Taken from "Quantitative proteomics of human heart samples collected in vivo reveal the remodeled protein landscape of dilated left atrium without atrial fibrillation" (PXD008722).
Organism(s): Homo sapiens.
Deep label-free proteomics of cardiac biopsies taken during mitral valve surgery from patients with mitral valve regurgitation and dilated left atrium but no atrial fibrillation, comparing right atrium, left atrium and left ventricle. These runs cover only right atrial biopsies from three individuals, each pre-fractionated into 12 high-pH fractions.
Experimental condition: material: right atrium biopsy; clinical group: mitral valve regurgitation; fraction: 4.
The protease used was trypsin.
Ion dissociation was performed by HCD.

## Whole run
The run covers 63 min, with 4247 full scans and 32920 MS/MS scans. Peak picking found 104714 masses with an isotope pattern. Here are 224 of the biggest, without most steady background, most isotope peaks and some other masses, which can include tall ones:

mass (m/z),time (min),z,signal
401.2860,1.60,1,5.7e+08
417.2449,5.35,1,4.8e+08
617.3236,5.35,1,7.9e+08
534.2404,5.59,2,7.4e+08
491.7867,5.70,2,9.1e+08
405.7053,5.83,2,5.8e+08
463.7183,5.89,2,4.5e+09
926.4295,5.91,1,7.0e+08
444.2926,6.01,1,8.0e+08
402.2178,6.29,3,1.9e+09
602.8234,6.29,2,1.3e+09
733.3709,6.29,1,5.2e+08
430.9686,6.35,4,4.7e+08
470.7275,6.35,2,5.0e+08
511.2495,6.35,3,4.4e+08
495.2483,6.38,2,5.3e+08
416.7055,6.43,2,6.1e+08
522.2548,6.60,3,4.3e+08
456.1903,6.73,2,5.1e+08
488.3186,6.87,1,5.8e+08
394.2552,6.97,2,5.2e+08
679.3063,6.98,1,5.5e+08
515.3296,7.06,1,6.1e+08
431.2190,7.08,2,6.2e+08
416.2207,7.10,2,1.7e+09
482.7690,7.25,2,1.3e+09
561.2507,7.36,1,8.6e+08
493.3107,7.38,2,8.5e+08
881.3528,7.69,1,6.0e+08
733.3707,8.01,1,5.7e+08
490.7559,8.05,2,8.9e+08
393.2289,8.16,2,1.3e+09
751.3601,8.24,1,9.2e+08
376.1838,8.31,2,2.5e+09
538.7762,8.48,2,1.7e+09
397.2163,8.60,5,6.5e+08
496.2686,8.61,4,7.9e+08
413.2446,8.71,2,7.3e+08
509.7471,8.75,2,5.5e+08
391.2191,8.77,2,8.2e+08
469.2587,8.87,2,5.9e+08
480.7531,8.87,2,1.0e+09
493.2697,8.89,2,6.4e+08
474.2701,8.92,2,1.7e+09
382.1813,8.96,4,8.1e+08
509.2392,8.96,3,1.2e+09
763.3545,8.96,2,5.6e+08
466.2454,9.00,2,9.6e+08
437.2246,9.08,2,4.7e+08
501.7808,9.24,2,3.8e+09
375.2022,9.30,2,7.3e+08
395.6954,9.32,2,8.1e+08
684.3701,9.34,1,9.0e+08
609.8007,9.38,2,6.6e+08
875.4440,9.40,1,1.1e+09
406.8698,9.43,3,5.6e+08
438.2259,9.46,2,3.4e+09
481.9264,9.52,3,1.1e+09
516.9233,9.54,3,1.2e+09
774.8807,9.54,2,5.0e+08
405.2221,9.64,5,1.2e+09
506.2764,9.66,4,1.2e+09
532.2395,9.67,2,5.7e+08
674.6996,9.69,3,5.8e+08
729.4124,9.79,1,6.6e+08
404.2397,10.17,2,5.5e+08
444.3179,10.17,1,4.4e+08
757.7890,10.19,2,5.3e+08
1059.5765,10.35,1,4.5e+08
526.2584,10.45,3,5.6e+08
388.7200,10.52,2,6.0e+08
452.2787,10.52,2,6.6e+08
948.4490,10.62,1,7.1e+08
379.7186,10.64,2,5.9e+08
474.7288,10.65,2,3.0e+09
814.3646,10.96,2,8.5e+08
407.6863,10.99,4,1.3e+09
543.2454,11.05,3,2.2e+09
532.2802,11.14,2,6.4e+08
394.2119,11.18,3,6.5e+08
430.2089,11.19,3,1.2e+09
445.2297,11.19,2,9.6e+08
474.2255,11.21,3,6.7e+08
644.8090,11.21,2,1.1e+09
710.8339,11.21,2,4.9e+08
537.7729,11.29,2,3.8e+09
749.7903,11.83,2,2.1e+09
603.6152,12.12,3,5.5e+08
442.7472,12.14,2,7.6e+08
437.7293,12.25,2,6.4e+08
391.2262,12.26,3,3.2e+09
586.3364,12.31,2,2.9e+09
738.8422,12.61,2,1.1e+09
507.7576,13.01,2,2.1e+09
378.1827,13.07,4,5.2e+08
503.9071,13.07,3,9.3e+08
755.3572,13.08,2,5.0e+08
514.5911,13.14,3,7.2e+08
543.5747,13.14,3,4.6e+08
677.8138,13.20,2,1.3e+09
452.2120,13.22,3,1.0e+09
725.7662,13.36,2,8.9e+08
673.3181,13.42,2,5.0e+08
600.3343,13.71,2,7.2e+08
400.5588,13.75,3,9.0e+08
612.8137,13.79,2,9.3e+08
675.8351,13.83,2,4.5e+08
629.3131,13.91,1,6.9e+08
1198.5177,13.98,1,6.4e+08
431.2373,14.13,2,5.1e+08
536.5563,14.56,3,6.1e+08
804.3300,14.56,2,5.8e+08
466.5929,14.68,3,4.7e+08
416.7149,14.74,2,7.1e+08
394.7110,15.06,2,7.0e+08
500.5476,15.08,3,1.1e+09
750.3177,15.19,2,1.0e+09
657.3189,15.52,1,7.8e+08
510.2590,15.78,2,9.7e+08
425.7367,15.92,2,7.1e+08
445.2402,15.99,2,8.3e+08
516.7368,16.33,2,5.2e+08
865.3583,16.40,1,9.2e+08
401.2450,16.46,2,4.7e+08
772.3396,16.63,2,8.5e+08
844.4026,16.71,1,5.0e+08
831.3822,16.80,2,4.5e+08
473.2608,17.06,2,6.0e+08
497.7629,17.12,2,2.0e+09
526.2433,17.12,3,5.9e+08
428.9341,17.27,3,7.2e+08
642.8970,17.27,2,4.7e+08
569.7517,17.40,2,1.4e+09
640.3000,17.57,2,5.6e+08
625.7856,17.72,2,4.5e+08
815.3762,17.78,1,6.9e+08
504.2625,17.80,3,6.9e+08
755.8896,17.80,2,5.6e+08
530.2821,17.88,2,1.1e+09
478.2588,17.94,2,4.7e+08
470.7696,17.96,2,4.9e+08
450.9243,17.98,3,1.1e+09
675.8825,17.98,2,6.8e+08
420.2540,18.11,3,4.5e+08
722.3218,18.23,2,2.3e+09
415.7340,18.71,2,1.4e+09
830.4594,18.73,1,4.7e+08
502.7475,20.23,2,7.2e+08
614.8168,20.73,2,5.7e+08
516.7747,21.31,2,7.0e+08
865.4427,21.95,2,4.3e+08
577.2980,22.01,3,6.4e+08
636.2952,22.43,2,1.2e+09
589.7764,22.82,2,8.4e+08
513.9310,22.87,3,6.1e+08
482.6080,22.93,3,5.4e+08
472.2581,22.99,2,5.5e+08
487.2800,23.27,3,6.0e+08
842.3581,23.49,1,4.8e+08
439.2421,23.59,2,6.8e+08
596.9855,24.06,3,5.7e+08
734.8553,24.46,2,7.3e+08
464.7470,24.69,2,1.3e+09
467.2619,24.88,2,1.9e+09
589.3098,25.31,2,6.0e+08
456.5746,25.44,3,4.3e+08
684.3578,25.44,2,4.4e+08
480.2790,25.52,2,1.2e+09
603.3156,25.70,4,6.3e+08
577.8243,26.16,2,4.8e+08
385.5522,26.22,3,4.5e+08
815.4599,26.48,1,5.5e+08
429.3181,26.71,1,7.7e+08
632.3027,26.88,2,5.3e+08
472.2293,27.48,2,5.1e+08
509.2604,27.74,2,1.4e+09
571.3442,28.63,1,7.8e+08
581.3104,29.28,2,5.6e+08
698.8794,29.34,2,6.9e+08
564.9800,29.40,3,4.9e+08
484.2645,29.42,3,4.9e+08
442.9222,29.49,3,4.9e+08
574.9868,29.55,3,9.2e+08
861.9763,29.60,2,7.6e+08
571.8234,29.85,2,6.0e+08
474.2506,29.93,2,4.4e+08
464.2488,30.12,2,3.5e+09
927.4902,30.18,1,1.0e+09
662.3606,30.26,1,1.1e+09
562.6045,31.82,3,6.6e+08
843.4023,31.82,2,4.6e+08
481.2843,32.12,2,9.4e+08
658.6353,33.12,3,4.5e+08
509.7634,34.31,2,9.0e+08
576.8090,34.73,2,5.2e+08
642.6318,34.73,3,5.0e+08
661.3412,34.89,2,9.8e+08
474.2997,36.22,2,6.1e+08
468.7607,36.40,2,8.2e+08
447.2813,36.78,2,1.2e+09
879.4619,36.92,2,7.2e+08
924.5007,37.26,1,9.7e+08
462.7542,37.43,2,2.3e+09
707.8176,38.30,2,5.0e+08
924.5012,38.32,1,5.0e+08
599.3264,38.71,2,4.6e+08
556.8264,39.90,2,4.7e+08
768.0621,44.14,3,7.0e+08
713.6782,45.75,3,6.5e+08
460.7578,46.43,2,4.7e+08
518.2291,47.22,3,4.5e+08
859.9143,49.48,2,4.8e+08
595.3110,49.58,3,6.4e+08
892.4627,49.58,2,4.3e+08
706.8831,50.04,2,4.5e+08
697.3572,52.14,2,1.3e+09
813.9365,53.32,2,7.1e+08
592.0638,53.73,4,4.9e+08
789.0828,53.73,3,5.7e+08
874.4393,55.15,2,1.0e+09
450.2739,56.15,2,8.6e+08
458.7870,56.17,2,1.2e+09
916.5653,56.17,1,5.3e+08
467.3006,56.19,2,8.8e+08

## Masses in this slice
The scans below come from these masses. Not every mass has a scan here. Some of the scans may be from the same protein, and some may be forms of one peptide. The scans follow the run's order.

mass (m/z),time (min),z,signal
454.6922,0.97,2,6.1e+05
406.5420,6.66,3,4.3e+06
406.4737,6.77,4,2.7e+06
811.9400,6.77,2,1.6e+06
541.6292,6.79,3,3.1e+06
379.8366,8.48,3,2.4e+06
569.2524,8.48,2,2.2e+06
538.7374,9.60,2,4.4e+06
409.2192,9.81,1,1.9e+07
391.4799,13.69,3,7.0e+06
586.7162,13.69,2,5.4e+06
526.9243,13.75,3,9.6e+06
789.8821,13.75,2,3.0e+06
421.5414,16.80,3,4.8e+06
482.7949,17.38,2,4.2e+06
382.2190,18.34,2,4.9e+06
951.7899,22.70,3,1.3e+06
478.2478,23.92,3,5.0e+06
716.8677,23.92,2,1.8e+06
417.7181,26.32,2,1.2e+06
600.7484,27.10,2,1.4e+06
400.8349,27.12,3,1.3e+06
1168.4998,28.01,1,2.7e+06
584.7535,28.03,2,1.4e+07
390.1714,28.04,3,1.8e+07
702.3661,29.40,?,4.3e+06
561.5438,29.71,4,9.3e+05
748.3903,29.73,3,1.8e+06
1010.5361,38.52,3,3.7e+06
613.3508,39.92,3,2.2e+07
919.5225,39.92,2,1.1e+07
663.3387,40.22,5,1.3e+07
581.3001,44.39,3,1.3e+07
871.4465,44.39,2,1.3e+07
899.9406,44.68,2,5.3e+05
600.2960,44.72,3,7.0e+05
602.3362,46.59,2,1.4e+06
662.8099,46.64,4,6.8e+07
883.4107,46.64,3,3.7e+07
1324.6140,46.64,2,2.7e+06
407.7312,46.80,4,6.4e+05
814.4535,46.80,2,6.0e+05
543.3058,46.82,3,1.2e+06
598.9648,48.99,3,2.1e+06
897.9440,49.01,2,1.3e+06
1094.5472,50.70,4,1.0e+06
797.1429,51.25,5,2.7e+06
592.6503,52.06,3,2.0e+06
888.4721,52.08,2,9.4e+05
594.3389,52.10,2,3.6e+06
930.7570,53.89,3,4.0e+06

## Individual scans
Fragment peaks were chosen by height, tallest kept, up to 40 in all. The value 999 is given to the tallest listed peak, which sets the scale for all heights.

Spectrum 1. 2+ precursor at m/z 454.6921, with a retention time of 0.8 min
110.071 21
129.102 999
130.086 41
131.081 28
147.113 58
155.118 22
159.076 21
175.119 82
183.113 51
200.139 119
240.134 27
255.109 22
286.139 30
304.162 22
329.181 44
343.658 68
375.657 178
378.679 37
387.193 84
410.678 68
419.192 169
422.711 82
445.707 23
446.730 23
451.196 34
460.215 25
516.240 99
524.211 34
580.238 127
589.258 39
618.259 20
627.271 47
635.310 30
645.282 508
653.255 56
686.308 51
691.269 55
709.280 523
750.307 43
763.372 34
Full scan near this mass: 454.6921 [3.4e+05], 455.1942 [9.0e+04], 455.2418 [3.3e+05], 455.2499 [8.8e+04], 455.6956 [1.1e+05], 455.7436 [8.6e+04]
Sequences that fit:
1) ASPEM[Oxidation]SDR, probability 0.90
Fragment ions:
131.081  a2
159.076  b2
175.119  y1
343.658  y6-CH4SO++
375.657  y6++
460.215  y4-CH4SO
524.211  y4
589.258  y5-CH4SO
653.255  y5
686.308  y6-CH4SO
750.307  y6

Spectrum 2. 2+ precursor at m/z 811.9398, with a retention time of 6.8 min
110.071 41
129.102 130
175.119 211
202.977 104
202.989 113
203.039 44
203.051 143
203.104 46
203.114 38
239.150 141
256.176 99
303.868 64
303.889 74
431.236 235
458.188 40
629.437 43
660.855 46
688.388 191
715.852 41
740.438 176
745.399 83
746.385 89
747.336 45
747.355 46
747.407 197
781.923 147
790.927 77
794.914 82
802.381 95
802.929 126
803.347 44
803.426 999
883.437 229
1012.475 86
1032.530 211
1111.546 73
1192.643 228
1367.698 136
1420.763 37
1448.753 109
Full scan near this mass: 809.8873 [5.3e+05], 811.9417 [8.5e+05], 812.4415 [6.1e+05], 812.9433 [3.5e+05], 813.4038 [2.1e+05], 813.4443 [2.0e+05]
Sequences that fit:
1) VRQKVEHSVEGAQR, probability 0.99
Fragment ions:
110.071  imm(H)
175.119  y1
239.150  b2-NH3
256.176  b2
431.236  y4
660.855  b12++
740.438  b6
746.385  y7
802.929  p-H2O++
803.426  p-NH3++
883.437  y8
1012.475  y9
1111.546  y10
1192.643  b10
1367.698  y12
1420.763  a13
1448.753  b13

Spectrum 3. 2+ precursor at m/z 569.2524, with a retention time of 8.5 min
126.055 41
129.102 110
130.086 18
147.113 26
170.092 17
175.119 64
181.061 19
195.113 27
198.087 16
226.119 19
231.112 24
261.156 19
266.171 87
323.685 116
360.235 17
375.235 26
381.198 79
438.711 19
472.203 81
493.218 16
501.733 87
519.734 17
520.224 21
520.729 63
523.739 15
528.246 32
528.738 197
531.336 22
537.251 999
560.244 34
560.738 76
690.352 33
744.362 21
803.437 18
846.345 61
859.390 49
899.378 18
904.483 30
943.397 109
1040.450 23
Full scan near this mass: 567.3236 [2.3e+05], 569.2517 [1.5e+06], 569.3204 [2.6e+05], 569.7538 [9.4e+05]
Sequences that fit:
1) NM[Oxidation]DDDRLSR, probability 0.99
Fragment ions:
175.119  y1
198.087  b2-CH4SO
266.171  y4++
323.685  y5++
375.235  y3
381.198  y6++
438.711  y7++
531.336  y4
537.251  p-CH4SO++
560.244  p-H2O++
560.738  p-NH3++
744.362  y6-NH3
859.390  y7-NH3
899.378  b8-CH4SO

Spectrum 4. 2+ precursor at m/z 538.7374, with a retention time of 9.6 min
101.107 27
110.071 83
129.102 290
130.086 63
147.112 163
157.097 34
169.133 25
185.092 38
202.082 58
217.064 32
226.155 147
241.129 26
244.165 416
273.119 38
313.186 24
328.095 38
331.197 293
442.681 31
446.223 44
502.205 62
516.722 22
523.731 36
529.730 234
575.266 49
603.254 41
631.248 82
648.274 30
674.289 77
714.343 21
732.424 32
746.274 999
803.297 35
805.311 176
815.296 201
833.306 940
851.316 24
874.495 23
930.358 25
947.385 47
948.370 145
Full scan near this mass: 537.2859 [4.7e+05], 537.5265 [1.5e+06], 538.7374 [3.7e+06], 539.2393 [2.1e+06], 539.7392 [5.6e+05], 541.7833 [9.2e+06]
Sequences that fit:
1) C[Pyro-carbamidomethyl]TTREDSPK, probability 0.70
2) something unlisted, probability 0.30
Fragment ions:
101.107  imm(K)
129.102  y1-H2O
130.086  y1-NH3
147.112  y1
157.097  int. SP-CO
185.092  int. SP
217.064  a2
226.155  y2-H2O
244.165  y2
313.186  y3-H2O
328.095  b3-H2O
331.197  y3
446.223  y4
502.205  b4
529.730  p-H2O++
575.266  y5
603.254  a5
631.248  b5
714.343  y6-NH3
746.274  b6
805.311  a7
815.296  b7-H2O
833.306  b7
930.358  b8

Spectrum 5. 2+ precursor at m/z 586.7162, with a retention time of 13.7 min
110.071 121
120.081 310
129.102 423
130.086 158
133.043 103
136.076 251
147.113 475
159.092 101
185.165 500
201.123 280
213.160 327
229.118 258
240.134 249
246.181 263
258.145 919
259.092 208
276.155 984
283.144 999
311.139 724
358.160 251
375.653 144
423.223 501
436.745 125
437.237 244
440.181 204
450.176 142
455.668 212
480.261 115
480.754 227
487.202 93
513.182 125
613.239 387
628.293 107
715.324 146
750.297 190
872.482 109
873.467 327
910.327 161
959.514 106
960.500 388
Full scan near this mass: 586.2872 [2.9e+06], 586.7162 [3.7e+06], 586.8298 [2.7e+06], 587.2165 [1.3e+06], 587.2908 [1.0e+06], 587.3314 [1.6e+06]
Sequences that fit:
1) FDC[Carbamidomethyl]HYC[Carbamidomethyl]RD, probability 0.95
Fragment ions:
110.071  imm(H)
120.081  imm(F)
133.043  imm(C(cam))
136.076  imm(Y)
375.653  y5++
450.176  y3
455.668  y6++
513.182  y7++
613.239  y4
750.297  y5
910.327  y6

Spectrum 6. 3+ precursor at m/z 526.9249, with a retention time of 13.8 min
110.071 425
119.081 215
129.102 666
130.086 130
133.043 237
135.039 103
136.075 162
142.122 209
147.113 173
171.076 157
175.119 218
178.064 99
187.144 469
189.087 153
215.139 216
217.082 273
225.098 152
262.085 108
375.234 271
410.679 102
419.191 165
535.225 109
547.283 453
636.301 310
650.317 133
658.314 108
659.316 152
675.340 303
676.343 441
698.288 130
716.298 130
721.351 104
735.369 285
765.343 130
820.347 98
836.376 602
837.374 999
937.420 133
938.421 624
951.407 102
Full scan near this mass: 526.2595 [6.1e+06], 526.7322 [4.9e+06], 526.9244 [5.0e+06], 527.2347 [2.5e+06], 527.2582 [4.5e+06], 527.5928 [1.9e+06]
Sequences that fit:
1) HSGPSSYKVGTMAEK, probability 0.90
Fragment ions:
110.071  imm(H)
129.102  y1-H2O
130.086  y1-NH3
136.075  imm(Y)
147.113  y1
225.098  b2
535.225  b6-H2O
636.301  y6
698.288  b7-H2O
716.298  b7
721.351  y14++
735.369  y7

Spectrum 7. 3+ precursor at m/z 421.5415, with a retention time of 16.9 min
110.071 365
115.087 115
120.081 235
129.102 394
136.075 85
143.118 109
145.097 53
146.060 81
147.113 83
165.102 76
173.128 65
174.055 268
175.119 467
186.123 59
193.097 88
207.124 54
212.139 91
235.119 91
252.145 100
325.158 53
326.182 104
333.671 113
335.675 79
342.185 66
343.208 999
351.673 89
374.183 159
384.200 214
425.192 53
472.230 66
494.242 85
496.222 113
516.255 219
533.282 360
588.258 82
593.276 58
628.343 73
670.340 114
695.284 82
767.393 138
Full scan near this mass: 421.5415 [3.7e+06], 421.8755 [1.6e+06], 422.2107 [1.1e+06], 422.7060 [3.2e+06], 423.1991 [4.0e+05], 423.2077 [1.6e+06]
Sequences that fit:
1) M[Oxidation]KGYPHW[Trp->Kynurenin]PAR, probability 0.90
Fragment ions:
110.071  imm(H)
136.075  imm(Y)
175.119  y1
186.123  int. KG
207.124  int. PH-CO
212.139  b2-CH4SO
235.119  int. PH
326.182  y3-NH3
335.675  y5++
343.208  y3
384.200  y6++
425.192  int. PHW[Trp->Kynurenin]
494.242  y8++
496.222  b4
516.255  y4-NH3
533.282  y4
588.258  int. YPHW[Trp->Kynurenin]
593.276  b5
670.340  y5
767.393  y6

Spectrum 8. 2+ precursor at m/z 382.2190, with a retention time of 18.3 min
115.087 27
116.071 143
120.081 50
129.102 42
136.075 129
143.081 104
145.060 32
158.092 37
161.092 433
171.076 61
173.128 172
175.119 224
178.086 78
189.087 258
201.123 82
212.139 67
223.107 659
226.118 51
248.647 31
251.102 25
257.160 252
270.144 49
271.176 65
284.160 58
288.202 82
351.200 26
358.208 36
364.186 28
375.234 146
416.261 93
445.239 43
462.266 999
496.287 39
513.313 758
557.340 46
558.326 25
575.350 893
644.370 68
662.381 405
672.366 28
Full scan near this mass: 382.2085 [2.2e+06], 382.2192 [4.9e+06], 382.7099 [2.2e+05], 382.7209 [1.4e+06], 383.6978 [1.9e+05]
Sequences that fit:
1) TSLSSLR, probability 0.99
Fragment ions:
158.092  y1-NH3
161.092  a2
171.076  b2-H2O
173.128  int. SL-CO
175.119  y1
189.087  b2
201.123  int. SL
271.176  y2-NH3
284.160  b3-H2O
288.202  y2
358.208  y3-NH3
375.234  y3
445.239  y4-NH3
462.266  y4
557.340  y5-H2O
558.326  y5-NH3
575.350  y5
644.370  y6-H2O
662.381  y6

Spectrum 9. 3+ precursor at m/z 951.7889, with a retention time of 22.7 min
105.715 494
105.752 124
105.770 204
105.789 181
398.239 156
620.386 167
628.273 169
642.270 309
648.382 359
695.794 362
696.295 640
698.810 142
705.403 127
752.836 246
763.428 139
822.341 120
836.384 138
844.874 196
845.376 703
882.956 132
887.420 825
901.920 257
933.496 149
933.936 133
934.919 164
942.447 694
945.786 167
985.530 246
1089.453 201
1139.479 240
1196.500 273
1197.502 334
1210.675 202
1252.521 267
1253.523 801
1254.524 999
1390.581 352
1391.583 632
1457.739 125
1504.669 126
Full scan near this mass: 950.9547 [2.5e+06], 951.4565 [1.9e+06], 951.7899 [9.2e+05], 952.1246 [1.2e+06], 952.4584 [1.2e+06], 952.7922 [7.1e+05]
Sequences that fit:
1) SRNQGGESASDGHISC[Carbamidomethyl]PKPSIIGNAGEK, probability 0.60
2) something unlisted, probability 0.40
Fragment ions:
642.270  b13++
698.810  b14++
822.341  b16++
882.956  y17++
934.919  b18++
945.786  p-H2O+++
985.530  y10
1089.453  b11
1210.675  y12
1457.739  y14

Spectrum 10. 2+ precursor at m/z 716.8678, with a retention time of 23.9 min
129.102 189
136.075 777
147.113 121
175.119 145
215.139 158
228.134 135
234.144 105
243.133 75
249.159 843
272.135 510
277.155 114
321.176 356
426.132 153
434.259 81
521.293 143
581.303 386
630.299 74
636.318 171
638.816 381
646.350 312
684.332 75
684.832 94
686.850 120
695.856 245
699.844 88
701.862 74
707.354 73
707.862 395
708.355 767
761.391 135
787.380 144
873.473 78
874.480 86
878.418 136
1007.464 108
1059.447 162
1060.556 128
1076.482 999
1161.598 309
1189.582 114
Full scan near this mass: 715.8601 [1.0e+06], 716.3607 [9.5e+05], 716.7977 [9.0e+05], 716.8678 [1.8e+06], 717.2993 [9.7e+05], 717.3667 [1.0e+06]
Sequences that fit:
1) RDPFRDSPLSSR, probability 0.90
Fragment ions:
175.119  y1
272.135  b2
581.303  y10++
630.299  y11-NH3++
638.816  y11++
646.350  y6
707.862  p-H2O++
708.355  p-NH3++
787.380  b6
1161.598  y10

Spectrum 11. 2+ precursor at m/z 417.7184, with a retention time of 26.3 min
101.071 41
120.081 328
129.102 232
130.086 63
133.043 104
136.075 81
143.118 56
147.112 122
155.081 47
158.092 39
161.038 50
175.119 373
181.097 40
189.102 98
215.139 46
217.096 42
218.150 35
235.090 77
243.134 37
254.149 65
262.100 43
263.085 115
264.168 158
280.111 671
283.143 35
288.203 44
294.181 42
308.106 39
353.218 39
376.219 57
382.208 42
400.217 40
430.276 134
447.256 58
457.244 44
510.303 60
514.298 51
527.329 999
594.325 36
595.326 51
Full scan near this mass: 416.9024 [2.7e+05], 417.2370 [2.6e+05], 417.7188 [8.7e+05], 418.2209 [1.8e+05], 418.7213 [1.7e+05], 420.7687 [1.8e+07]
Sequences that fit:
1) C[Carbamidomethyl]FPGVVR, probability 0.85
2) something unlisted, probability 0.15
Fragment ions:
120.081  imm(F)
133.043  a1
155.081  int. PG
158.092  y1-NH3
175.119  y1
254.149  int. PGV
264.168  y5++
280.111  a2
308.106  b2
353.218  int. PGVV
430.276  y4
510.303  y5-NH3
527.329  y5

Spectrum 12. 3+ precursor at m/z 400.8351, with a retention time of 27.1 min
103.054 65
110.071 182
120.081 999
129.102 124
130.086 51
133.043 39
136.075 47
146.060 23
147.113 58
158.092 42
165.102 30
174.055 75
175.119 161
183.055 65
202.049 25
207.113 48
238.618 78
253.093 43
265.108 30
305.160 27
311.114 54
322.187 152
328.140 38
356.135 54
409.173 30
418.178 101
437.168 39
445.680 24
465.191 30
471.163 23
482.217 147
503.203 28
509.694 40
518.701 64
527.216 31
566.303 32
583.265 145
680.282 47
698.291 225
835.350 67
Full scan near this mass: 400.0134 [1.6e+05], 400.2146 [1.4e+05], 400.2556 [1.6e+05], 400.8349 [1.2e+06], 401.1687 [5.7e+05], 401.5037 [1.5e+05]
Sequences that fit:
1) FW[Dioxidation]HDTC[Carbamidomethyl]FR, probability 0.90
Fragment ions:
110.071  imm(H)
120.081  imm(F)
133.043  imm(C(cam))
158.092  y1-NH3
175.119  y1
253.093  int. HD
305.160  y2-NH3
322.187  y2
328.140  int. W[Dioxidation]H-CO
356.135  int. W[Dioxidation]H
409.173  y6-H2O++
418.178  y6++
465.191  y3-NH3
471.163  int. W[Dioxidation]HD
482.217  y3
503.203  b3
518.701  y7-NH3++
527.216  y7++
583.265  y4
680.282  y5-H2O
698.291  y5
835.350  y6

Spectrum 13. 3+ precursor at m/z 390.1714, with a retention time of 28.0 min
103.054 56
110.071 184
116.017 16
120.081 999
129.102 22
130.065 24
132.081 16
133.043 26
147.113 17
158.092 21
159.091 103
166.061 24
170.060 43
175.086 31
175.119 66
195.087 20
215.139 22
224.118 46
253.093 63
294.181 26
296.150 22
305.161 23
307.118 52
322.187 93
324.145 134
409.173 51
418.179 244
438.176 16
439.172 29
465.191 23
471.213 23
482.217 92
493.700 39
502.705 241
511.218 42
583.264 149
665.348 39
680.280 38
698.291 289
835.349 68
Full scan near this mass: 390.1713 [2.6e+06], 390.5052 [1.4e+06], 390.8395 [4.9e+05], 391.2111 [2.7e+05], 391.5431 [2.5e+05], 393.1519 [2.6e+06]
Relative to scan 12, this peptide measures about 31.99 Da lighter. Shared peaks include that scan's y1, y2, y3, y4, y5, y6 and y6++. Shifted by that mass, divided by the ion's charge: scan 12's b3 to 471.213, y7++ to 511.218.
Sequences that fit:
1) FWHDTC[Carbamidomethyl]FR, probability 0.99
Fragment ions:
110.071  imm(H)
120.081  imm(F)
133.043  imm(C(cam))
158.092  y1-NH3
159.091  imm(W)
175.119  y1
253.093  int. HD
296.150  int. WH-CO
305.161  y2-NH3
322.187  y2
324.145  int. WH
409.173  y6-H2O++
418.179  y6++
439.172  int. WHD
465.191  y3-NH3
471.213  b3
482.217  y3
502.705  y7-NH3++
511.218  y7++
583.264  y4
680.280  y5-H2O
698.291  y5
835.349  y6

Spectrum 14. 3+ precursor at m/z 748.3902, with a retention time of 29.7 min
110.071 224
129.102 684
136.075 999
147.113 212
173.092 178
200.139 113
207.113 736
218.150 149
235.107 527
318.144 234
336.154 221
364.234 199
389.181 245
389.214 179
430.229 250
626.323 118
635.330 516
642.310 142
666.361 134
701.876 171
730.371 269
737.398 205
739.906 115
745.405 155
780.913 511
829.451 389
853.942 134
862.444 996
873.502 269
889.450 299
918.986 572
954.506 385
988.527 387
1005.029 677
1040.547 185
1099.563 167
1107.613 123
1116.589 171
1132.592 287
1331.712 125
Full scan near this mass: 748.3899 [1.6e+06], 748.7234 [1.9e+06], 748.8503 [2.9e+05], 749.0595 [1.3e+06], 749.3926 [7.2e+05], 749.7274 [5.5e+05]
Sequences that fit:
1) YATALYSAASKQN[Deamidated]KLEQVEK, probability 0.95
Fragment ions:
129.102  y1-H2O
136.075  imm(Y)
147.113  y1
173.092  int. AT
207.113  a2
235.107  b2
318.144  b3-H2O
336.154  b3
389.181  b4-H2O
666.361  y11++
701.876  y12++
737.398  y13++
745.405  y6
780.913  y14++
862.444  y15++
873.502  y7
918.986  y16++
954.506  y17++
988.527  y8
1005.029  y18++
1040.547  y19++
1099.563  y9-NH3
1116.589  y9
1331.712  y11

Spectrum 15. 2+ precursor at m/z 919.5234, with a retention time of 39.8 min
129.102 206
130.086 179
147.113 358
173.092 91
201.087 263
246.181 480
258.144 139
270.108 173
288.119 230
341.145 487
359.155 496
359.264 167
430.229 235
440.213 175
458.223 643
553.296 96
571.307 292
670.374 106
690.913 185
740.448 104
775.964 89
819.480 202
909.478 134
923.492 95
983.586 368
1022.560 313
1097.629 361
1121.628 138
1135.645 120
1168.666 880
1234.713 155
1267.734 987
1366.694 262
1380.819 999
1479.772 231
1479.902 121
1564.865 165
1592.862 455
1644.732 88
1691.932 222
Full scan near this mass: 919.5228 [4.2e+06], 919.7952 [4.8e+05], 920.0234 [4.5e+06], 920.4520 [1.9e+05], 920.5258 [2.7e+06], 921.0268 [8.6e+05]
Sequences that fit:
1) AESAVIVANPREEIIVK, probability 0.99
Fragment ions:
129.102  y1-H2O
130.086  y1-NH3
147.113  y1
173.092  a2
201.087  b2
246.181  y2
258.144  int. SAV
270.108  b3-H2O
288.119  b3
341.145  b4-H2O
359.155  b4
359.264  y3
430.229  a5
440.213  b5-H2O
458.223  b5
553.296  b6-H2O
571.307  b6
670.374  b7
690.913  y12++
740.448  y13++
775.964  y14++
819.480  y15++
983.586  y8
1097.629  y9
1168.666  y10
1267.734  y11
1366.694  b13
1380.819  y12
1479.772  b14
1564.865  a15
1592.862  b15
1691.932  b16

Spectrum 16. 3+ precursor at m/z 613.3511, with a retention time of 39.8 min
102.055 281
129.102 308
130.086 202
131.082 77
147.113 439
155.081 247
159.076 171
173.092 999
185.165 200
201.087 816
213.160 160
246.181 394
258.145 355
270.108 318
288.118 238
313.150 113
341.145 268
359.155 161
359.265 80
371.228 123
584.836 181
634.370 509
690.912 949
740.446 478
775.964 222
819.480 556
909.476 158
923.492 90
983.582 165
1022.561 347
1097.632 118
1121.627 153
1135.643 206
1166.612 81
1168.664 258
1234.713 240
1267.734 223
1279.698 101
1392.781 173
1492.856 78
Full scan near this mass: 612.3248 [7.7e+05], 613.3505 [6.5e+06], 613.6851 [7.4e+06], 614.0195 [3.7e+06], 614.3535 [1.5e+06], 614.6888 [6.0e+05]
The same neutral mass as scan 15, in a different charge state and at about the same time. Recurring here: scan 15's y8, y9, y10, y11, y12++, y13++, y14++ and y15++.
Sequences that fit:
1) AESAVIVANPREEIIVK, probability 0.99
Fragment ions:
102.055  imm(E)
129.102  y1-H2O
130.086  y1-NH3
131.082  int. SA-CO
147.113  y1
159.076  int. SA
173.092  a2
185.165  int. VI-CO
201.087  b2
213.160  int. VI
246.181  y2
258.145  int. SAV
270.108  b3-H2O
288.118  b3
341.145  b4-H2O
359.155  b4
359.265  y3
371.228  int. SAVI
584.836  y10++
634.370  y11++
690.912  y12++
740.446  y13++
775.964  y14++
819.480  y15++
983.582  y8
1097.632  y9
1168.664  y10
1267.734  y11

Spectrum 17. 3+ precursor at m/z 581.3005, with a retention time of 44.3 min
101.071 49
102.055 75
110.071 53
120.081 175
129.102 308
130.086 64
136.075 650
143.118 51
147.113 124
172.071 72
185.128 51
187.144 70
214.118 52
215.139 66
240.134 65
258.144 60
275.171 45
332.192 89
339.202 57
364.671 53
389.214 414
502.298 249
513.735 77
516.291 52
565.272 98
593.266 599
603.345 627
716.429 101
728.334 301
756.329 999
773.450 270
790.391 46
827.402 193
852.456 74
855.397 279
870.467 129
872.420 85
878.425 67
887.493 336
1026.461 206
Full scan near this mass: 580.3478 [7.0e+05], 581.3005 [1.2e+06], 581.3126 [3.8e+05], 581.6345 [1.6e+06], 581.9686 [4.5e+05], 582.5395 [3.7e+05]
Sequences that fit:
1) DRSSFYVNGLTLGGQK, probability 0.99
Fragment ions:
101.071  imm(Q)
120.081  imm(F)
129.102  y1-H2O
130.086  y1-NH3
136.075  imm(Y)
147.113  y1
172.071  int. NG
187.144  int. LT-CO
214.118  int. VN
215.139  int. LT
258.144  y2-NH3
275.171  y2
332.192  y3
389.214  y4
502.298  y5
513.735  b9++
565.272  a5
593.266  b5
603.345  y6
716.429  y7
728.334  a6
756.329  b6
773.450  y8
827.402  a7
855.397  b7
870.467  y9-NH3
887.493  y9
1026.461  b9

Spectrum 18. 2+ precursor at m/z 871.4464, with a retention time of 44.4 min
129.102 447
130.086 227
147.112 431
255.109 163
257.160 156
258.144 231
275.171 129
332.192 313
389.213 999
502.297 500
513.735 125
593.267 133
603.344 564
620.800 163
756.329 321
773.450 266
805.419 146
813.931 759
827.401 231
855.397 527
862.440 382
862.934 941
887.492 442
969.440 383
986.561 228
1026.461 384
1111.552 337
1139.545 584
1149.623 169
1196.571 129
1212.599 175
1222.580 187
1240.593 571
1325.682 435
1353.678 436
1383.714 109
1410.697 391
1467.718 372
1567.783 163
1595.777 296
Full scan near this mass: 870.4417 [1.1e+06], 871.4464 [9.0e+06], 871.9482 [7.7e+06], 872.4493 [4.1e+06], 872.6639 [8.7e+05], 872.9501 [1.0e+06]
Same neutral mass as scan 17, in a different charge state and at about the same time. Recurring here: that scan's y1, y2, y3, y4, y5, y6, y8 and y9.
Sequences that fit:
1) DRSSFYVNGLTLGGQK, probability 0.99
Fragment ions:
129.102  y1-H2O
130.086  y1-NH3
147.112  y1
255.109  b2-NH3
257.160  y2-H2O
258.144  y2-NH3
275.171  y2
332.192  y3
389.213  y4
502.297  y5
513.735  b9++
593.267  b5
603.344  y6
620.800  b11++
756.329  b6
773.450  y8
805.419  y15-NH3++
813.931  y15++
827.401  a7
855.397  b7
862.440  p-H2O++
862.934  p-NH3++
887.492  y9
969.440  b8
986.561  y10
1026.461  b9
1111.552  a10
1139.545  b10
1149.623  y11
1212.599  a11
1222.580  b11-H2O
1240.593  b11
1325.682  a12
1353.678  b12
1383.714  y13
1410.697  b13
1467.718  b14
1567.783  a15
1595.777  b15

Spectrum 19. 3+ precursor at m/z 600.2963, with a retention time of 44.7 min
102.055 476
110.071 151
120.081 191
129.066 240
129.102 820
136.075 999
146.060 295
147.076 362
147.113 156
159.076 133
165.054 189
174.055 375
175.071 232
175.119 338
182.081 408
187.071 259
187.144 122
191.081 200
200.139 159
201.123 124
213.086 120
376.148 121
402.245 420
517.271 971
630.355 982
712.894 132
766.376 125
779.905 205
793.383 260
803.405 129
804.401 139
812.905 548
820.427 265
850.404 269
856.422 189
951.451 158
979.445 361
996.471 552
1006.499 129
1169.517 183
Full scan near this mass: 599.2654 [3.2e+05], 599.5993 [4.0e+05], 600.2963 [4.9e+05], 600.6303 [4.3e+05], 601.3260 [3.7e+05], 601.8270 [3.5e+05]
Sequences that fit:
1) SSGLRYEGEW[Trp->Kynurenin]LDNLR, probability 0.90
Fragment ions:
102.055  imm(E)
136.075  imm(Y)
147.076  a2
159.076  int. EG-CO
175.071  b2
175.119  y1
187.071  int. EG
402.245  y3
517.271  y4
630.355  y5
793.383  b7
803.405  y6-NH3
812.905  y13++
820.427  y6
850.404  b8
856.422  y14++
951.451  a9
979.445  b9
1006.499  y8
1169.517  b10

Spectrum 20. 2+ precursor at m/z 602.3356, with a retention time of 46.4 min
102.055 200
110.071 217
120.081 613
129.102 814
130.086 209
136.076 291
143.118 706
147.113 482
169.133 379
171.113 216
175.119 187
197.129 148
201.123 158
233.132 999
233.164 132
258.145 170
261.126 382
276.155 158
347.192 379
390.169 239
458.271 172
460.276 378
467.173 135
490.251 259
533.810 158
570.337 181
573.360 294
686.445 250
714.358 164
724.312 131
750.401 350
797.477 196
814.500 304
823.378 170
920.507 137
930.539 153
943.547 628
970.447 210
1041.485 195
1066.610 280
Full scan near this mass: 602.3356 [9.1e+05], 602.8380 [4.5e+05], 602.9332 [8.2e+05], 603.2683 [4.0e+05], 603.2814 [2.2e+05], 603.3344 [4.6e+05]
Sequences that fit:
1) M[Oxidation]LEQLLLAEK, probability 0.99
Fragment ions:
102.055  imm(E)
129.102  y1-H2O
130.086  y1-NH3
147.113  y1
197.129  b2-CH4SO
233.132  a2
258.145  y2-H2O
261.126  b2
276.155  y2
347.192  y3
390.169  b3
460.276  y4
570.337  p-CH4SO++
573.360  y5
686.445  y6
797.477  y7-NH3
814.500  y7
943.547  y8
Probable co-eluting peptide: AVM[Oxidation]DDFAAFVEKC[Carbamidomethyl]C[Carbamidomethyl]K, charge 3, m/z 602.93; its peaks: b2 171.113, y3 467.173, y5 724.312, y6 823.378, y7 970.447, y8 1041.485

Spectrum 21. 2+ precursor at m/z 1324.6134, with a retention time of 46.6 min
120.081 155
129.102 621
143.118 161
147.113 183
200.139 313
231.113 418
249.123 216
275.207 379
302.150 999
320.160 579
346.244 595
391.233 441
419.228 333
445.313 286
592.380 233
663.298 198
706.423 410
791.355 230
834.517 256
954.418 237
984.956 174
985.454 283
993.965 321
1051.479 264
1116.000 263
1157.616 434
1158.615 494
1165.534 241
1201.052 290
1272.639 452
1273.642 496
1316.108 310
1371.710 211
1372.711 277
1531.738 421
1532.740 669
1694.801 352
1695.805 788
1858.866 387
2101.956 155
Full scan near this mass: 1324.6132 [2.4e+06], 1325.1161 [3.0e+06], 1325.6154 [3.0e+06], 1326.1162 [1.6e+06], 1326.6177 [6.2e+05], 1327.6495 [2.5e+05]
Sequences that fit:
1) FTAVEDQYYC[Carbamidomethyl]VDC[Carbamidomethyl]YKNFVAKK, probability 0.99
Fragment ions:
120.081  imm(F)
129.102  y1-H2O
147.113  y1
200.139  int. AK
231.113  b2-H2O
249.123  b2
275.207  y2
302.150  b3-H2O
320.160  b3
346.244  y3
391.233  a4
419.228  b4
445.313  y4
592.380  y5
663.298  b6
706.423  y6
791.355  b7
834.517  y7
954.418  b8
984.956  y15-NH3++
985.454  y15-NH3++ M+1
1157.616  y9
1158.615  y9 M+1
1272.639  y10
1273.642  y10 M+1
1316.108  p-NH3++
1371.710  y11
1372.711  y11 M+1
1531.738  y12
1532.740  y12 M+1
1694.801  y13

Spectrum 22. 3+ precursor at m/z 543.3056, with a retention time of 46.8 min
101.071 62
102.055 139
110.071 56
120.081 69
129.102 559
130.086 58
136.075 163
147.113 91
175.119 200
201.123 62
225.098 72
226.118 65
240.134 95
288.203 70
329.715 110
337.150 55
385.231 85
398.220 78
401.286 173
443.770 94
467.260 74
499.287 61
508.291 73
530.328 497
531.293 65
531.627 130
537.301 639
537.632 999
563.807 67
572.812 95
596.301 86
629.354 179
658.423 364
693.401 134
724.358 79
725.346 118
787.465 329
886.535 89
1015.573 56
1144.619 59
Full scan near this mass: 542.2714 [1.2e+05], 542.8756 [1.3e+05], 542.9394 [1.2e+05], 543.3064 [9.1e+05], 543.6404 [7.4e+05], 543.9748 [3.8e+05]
Sequences that fit:
1) QNKLEQ[Deamidated]VEKELLR, probability 0.99
Fragment ions:
101.071  a1
102.055  imm(E)
175.119  y1
225.098  b2-H2O
288.203  y2
329.715  y5++
385.231  y6-H2O++
401.286  y3
443.770  y7++
467.260  b4-NH3
499.287  y8-H2O++
508.291  y8++
530.328  y4
537.301  p-H2O+++
537.632  p-NH3+++
563.807  y9-H2O++
572.812  y9++
596.301  b5-NH3
629.354  y10++
658.423  y5
693.401  y11++
724.358  b6-H2O
725.346  b6-NH3
787.465  y6
886.535  y7
1015.573  y8
1144.619  y9

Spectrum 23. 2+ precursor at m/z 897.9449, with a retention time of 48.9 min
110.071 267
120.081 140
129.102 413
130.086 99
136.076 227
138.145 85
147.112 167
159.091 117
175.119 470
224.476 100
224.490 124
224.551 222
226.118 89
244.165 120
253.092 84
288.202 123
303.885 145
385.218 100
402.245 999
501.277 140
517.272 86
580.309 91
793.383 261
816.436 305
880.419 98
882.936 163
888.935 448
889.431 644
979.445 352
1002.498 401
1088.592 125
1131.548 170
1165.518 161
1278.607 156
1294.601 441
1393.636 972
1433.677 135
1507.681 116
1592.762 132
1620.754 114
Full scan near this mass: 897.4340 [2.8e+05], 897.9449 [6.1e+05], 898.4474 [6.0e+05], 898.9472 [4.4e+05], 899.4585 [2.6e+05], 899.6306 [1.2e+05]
Against scan 19, this peptide measures about 3.99 Da lighter. Shared peaks include that scan's b7, b9, y1, y3 and y4. Shifted by that mass: that scan's b10 to 1165.518, y6 to 816.436, y8 to 1002.498.
Sequences that fit:
1) SSGLRYEGEWLDNLR, probability 0.99
Fragment ions:
136.076  imm(Y)
159.091  imm(W)
175.119  y1
288.202  y2
385.218  y3-NH3
402.245  y3
501.277  b5
517.272  y4
793.383  b7
816.436  y6
888.935  p-H2O++
889.431  p-NH3++
979.445  b9
1002.498  y8
1131.548  y9
1165.518  b10
1278.607  b11
1294.601  y10
1393.636  b12
1433.677  y11-NH3
1507.681  b13
1592.762  a14
1620.754  b14

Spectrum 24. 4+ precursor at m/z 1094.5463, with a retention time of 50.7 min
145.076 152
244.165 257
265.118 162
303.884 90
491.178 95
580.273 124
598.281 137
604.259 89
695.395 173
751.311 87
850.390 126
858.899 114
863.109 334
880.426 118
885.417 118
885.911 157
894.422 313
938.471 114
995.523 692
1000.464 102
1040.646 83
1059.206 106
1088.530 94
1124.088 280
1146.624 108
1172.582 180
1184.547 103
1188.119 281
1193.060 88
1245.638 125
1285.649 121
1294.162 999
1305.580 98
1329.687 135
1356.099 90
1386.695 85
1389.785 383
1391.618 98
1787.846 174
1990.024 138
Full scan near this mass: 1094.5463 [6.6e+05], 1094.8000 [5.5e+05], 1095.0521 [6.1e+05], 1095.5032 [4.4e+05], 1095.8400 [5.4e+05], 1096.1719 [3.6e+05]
Sequences that fit:
1) EYTDLEVSHKSEIANAPDGAGSLPC[Carbamidomethyl]TELPHDLSLKNIQPK with an M+1 precursor, probability 0.90
Fragment ions:
244.165  y2
265.118  a2
491.178  b4-H2O
604.259  b5-H2O
695.395  y12++
751.311  b6
850.390  b7
858.899  b15++
863.109  y24+++
885.417  b16-H2O++
885.911  b16-NH3++
894.422  b16++
938.471  y16-NH3++
995.523  y17++
1000.464  b18++
1040.646  y9
1124.088  y20++
1184.547  b10-H2O
1188.119  y22++
1193.060  b23++
1245.638  y23++
1285.649  y24-NH3++
1294.162  y24++
1329.687  y25++
1386.695  y26++
1389.785  y12
1787.846  b16
1990.024  y17

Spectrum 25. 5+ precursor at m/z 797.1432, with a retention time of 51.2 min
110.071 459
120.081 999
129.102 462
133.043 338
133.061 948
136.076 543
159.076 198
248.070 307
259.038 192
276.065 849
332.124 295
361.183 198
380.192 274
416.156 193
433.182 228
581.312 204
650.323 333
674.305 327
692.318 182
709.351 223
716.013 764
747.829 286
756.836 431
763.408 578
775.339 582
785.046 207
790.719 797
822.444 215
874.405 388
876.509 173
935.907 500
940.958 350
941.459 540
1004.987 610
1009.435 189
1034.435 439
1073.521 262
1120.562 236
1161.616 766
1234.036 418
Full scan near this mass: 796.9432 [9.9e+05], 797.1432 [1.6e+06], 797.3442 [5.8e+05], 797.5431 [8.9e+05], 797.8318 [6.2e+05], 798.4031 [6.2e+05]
Sequences that fit:
1) DC[Carbamidomethyl]FTC[Carbamidomethyl]SNC[Carbamidomethyl]KQVIGTGSFFPKGEDFYC[Carbamidomethyl]VTC[Carbamidomethyl]HETK with an M+2 precursor, probability 0.85
2) something unlisted, probability 0.15
Fragment ions:
110.071  imm(H)
120.081  imm(F)
129.102  y1-H2O
133.043  imm(C(cam))
136.076  imm(Y)
248.070  a2
276.065  b2
775.339  y6
874.405  y7
935.907  y15++
1009.435  y16++
1034.435  y8
1234.036  y21++

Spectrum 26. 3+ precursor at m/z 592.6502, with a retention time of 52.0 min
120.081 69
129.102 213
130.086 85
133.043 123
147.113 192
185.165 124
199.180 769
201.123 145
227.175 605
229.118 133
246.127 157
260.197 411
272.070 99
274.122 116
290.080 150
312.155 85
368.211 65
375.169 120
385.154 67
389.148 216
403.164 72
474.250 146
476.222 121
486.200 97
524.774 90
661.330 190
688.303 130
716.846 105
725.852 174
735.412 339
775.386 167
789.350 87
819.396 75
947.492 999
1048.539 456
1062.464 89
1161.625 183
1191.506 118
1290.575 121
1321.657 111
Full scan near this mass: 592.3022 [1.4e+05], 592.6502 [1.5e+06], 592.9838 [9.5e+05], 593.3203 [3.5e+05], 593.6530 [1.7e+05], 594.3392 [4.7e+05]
Sequences that fit:
1) ILVEC[Carbamidomethyl]LTPDFRGDLK, probability 0.99
Fragment ions:
120.081  imm(F)
129.102  y1-H2O
130.086  y1-NH3
133.043  imm(C(cam))
147.113  y1
199.180  a2
201.123  int. VE-CO
227.175  b2
229.118  int. VE
246.127  int. C[Carbamidomethyl]L-CO
260.197  y2
272.070  int. EC[Carbamidomethyl]-H2O
274.122  int. C[Carbamidomethyl]L
290.080  int. EC[Carbamidomethyl]
368.211  y6++
375.169  int. C[Carbamidomethyl]LT
385.154  int. EC[Carbamidomethyl]L-H2O
389.148  int. VEC[Carbamidomethyl]
403.164  int. EC[Carbamidomethyl]L
474.250  y8++
476.222  int. DFRG
524.774  y9++
661.330  y11++
688.303  int. PDFRGD
716.846  y12-H2O++
725.852  y12++
735.412  y6
775.386  y13++
947.492  y8
1048.539  y9
1161.625  y10
1321.657  y11

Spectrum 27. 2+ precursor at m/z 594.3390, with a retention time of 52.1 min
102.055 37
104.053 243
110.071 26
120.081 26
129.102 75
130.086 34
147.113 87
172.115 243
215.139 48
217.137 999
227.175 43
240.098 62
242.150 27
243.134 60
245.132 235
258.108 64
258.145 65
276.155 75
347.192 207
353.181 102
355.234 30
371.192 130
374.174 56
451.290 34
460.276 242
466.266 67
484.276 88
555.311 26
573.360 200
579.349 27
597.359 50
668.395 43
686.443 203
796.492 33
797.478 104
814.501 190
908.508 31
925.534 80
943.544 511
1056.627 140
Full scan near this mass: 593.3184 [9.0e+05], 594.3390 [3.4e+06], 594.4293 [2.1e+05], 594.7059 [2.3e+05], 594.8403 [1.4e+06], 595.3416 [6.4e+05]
Relative to scan 20, this peptide measures about 15.99 Da lighter. Recurring here: that scan's y1, y2, y3, y4, y5, y6, y7 and y8. Moved by the same mass: scan 20's b2 to 245.132, b3 to 374.174.
Sequences that fit:
1) MLEQLLLAEK, probability 0.99
Fragment ions:
102.055  imm(E)
104.053  imm(M)
129.102  y1-H2O
130.086  y1-NH3
147.113  y1
215.139  int. LE-CO
217.137  a2
227.175  int. LL
240.098  int. EQ-H2O
242.150  int. QL
243.134  int. LE
245.132  b2
258.108  int. EQ
258.145  y2-H2O
276.155  y2
347.192  y3
353.181  int. LEQ-H2O
355.234  int. QLL
371.192  int. LEQ
374.174  b3
460.276  y4
484.276  int. LEQL
573.360  y5
686.443  y6
796.492  y7-H2O
797.478  y7-NH3
814.501  y7
925.534  y8-H2O
943.544  y8
1056.627  y9

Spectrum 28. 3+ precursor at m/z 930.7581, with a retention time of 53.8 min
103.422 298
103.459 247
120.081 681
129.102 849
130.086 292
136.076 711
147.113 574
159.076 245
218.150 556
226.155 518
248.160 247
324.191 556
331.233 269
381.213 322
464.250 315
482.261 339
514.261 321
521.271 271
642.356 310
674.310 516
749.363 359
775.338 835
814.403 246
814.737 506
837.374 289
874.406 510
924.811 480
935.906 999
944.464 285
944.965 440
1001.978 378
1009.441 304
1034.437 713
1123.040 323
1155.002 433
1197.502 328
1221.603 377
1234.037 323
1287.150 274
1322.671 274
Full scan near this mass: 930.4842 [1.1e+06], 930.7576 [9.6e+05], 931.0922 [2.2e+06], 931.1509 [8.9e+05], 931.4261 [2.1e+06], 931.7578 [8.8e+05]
Sequences that fit:
1) [Gln->pyro-Glu]-QVIGTGSFFPKGEDFYC[Carbamidomethyl]VTC[Carbamidomethyl]HETK, probability 0.99
Fragment ions:
120.081  imm(F)
129.102  y1-H2O
130.086  y1-NH3
136.076  imm(Y)
147.113  y1
159.076  int. GT
226.155  int. PK
248.160  y2
324.191  b3
381.213  b4
464.250  b5-H2O
482.261  b5
514.261  y4
521.271  b6-H2O
674.310  int. PKGEDF
775.338  y6
874.406  y7
935.906  y15++
1009.441  y16++
1034.437  y8
1155.002  y19++
1197.502  y9
1234.037  y21++

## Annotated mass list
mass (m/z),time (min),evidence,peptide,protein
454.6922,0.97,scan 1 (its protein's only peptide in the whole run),ASPEM[Oxidation]SDR,ERC1 (rests on one peptide)
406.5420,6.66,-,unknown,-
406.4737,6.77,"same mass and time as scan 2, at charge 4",VRQKVEHSVEGAQR,JPH2
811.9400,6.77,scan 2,VRQKVEHSVEGAQR,JPH2
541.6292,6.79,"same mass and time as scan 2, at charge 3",VRQKVEHSVEGAQR,JPH2
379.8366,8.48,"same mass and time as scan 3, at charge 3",NM[Oxidation]DDDRLSR,EIF3A
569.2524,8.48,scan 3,NM[Oxidation]DDDRLSR,EIF3A
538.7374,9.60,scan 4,C[Pyro-carbamidomethyl]TTREDSPK (uncertain),"FHL1 (or a close relative), if the peptide is right"
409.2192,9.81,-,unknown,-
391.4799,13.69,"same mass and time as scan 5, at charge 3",FDC[Carbamidomethyl]HYC[Carbamidomethyl]RD,FHL1 (or a close relative)
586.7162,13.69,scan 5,FDC[Carbamidomethyl]HYC[Carbamidomethyl]RD,FHL1 (or a close relative)
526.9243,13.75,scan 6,HSGPSSYKVGTMAEK,FHL1
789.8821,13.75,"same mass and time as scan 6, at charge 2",HSGPSSYKVGTMAEK,FHL1
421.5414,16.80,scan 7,M[Oxidation]KGYPHW[Trp->Kynurenin]PAR,HDGF (or a close relative)
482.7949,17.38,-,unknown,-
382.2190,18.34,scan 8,TSLSSLR,JPH2
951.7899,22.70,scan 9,SRNQGGESASDGHISC[Carbamidomethyl]PKPSIIGNAGEK (uncertain),"FILIP1, if the peptide is right"
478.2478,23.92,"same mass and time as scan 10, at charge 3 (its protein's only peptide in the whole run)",RDPFRDSPLSSR,HSPB8 (rests on one peptide)
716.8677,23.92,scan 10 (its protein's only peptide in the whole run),RDPFRDSPLSSR,HSPB8 (rests on one peptide)
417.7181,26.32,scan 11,C[Carbamidomethyl]FPGVVR,PANK4
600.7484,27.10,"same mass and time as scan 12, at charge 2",FW[Dioxidation]HDTC[Carbamidomethyl]FR,FHL1 (or a close relative)
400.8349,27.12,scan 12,FW[Dioxidation]HDTC[Carbamidomethyl]FR,FHL1 (or a close relative)
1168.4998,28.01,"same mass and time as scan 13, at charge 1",FWHDTC[Carbamidomethyl]FR,FHL1 (or a close relative)
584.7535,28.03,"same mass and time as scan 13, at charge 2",FWHDTC[Carbamidomethyl]FR,FHL1 (or a close relative)
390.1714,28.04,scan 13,FWHDTC[Carbamidomethyl]FR,FHL1 (or a close relative)
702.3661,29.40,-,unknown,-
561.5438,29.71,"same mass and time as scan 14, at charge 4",YATALYSAASKQN[Deamidated]KLEQVEK,ATP5PO
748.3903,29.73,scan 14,YATALYSAASKQN[Deamidated]KLEQVEK,ATP5PO
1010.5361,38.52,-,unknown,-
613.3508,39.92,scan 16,AESAVIVANPREEIIVK,RTN4
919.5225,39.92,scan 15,AESAVIVANPREEIIVK,RTN4
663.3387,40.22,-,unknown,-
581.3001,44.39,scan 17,DRSSFYVNGLTLGGQK,PFN1
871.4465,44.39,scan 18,DRSSFYVNGLTLGGQK,PFN1
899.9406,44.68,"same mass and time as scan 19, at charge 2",SSGLRYEGEW[Trp->Kynurenin]LDNLR,JPH2
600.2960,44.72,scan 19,SSGLRYEGEW[Trp->Kynurenin]LDNLR,JPH2
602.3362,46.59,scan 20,M[Oxidation]LEQLLLAEK,FILIP1
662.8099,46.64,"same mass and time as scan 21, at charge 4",FTAVEDQYYC[Carbamidomethyl]VDC[Carbamidomethyl]YKNFVAKK,FHL1 (or a close relative)
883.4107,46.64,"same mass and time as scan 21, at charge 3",FTAVEDQYYC[Carbamidomethyl]VDC[Carbamidomethyl]YKNFVAKK,FHL1 (or a close relative)
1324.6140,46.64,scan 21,FTAVEDQYYC[Carbamidomethyl]VDC[Carbamidomethyl]YKNFVAKK,FHL1 (or a close relative)
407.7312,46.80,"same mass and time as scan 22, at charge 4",QNKLEQ[Deamidated]VEKELLR,ATP5PO
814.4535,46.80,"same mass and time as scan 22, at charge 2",QNKLEQ[Deamidated]VEKELLR,ATP5PO
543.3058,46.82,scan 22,QNKLEQ[Deamidated]VEKELLR,ATP5PO
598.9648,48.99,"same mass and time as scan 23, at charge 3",SSGLRYEGEWLDNLR,JPH2
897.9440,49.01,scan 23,SSGLRYEGEWLDNLR,JPH2
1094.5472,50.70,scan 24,EYTDLEVSHKSEIANAPDGAGSLPC[Carbamidomethyl]TELPHDLSLKNIQPK with an M+1 precursor,RTN4
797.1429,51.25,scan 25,DC[Carbamidomethyl]FTC[Carbamidomethyl]SNC[Carbamidomethyl]KQVIGTGSFFPKGEDFYC[Carbamidomethyl]VTC[Carbamidomethyl]HETK with an M+2 precursor,FHL1 (or a close relative)
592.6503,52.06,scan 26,ILVEC[Carbamidomethyl]LTPDFRGDLK,LIAS
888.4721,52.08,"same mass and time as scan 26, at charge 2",ILVEC[Carbamidomethyl]LTPDFRGDLK,LIAS
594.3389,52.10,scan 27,MLEQLLLAEK,FILIP1
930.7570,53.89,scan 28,[Gln->pyro-Glu]-QVIGTGSFFPKGEDFYC[Carbamidomethyl]VTC[Carbamidomethyl]HETK,FHL1 (or a close relative)

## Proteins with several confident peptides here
- Scans 2, 8, 19 and 23: 3 peptides of Junctophilin-2 (JPH2, Q9BR39). These scans cover residues 161-167, 309-323 and 362-375 of its 696 residues.
- Scans 5, 6, 12, 13, 21, 25 and 28: 6 peptides of Isoform 5 of Four and a half LIM domains protein 1 (FHL1, Q13642-5). These scans cover residues 6-28, 76-83, 141-173 and 216-236 of its 296 residues. 5 of the peptides could also come from a close relative. Scan 4 may belong here too.
- Scans 14 and 22: 2 peptides of ATP synthase peripheral stalk subunit OSCP, mitochondrial (ATP5PO, P48047). These scans cover residues 41-64 of its 213 residues.
- Scans 15, 16 and 24: 2 peptides of Reticulon-4 (RTN4, Q9NQC3). These scans cover residues 310-326 and 888-927 of its 1192 residues.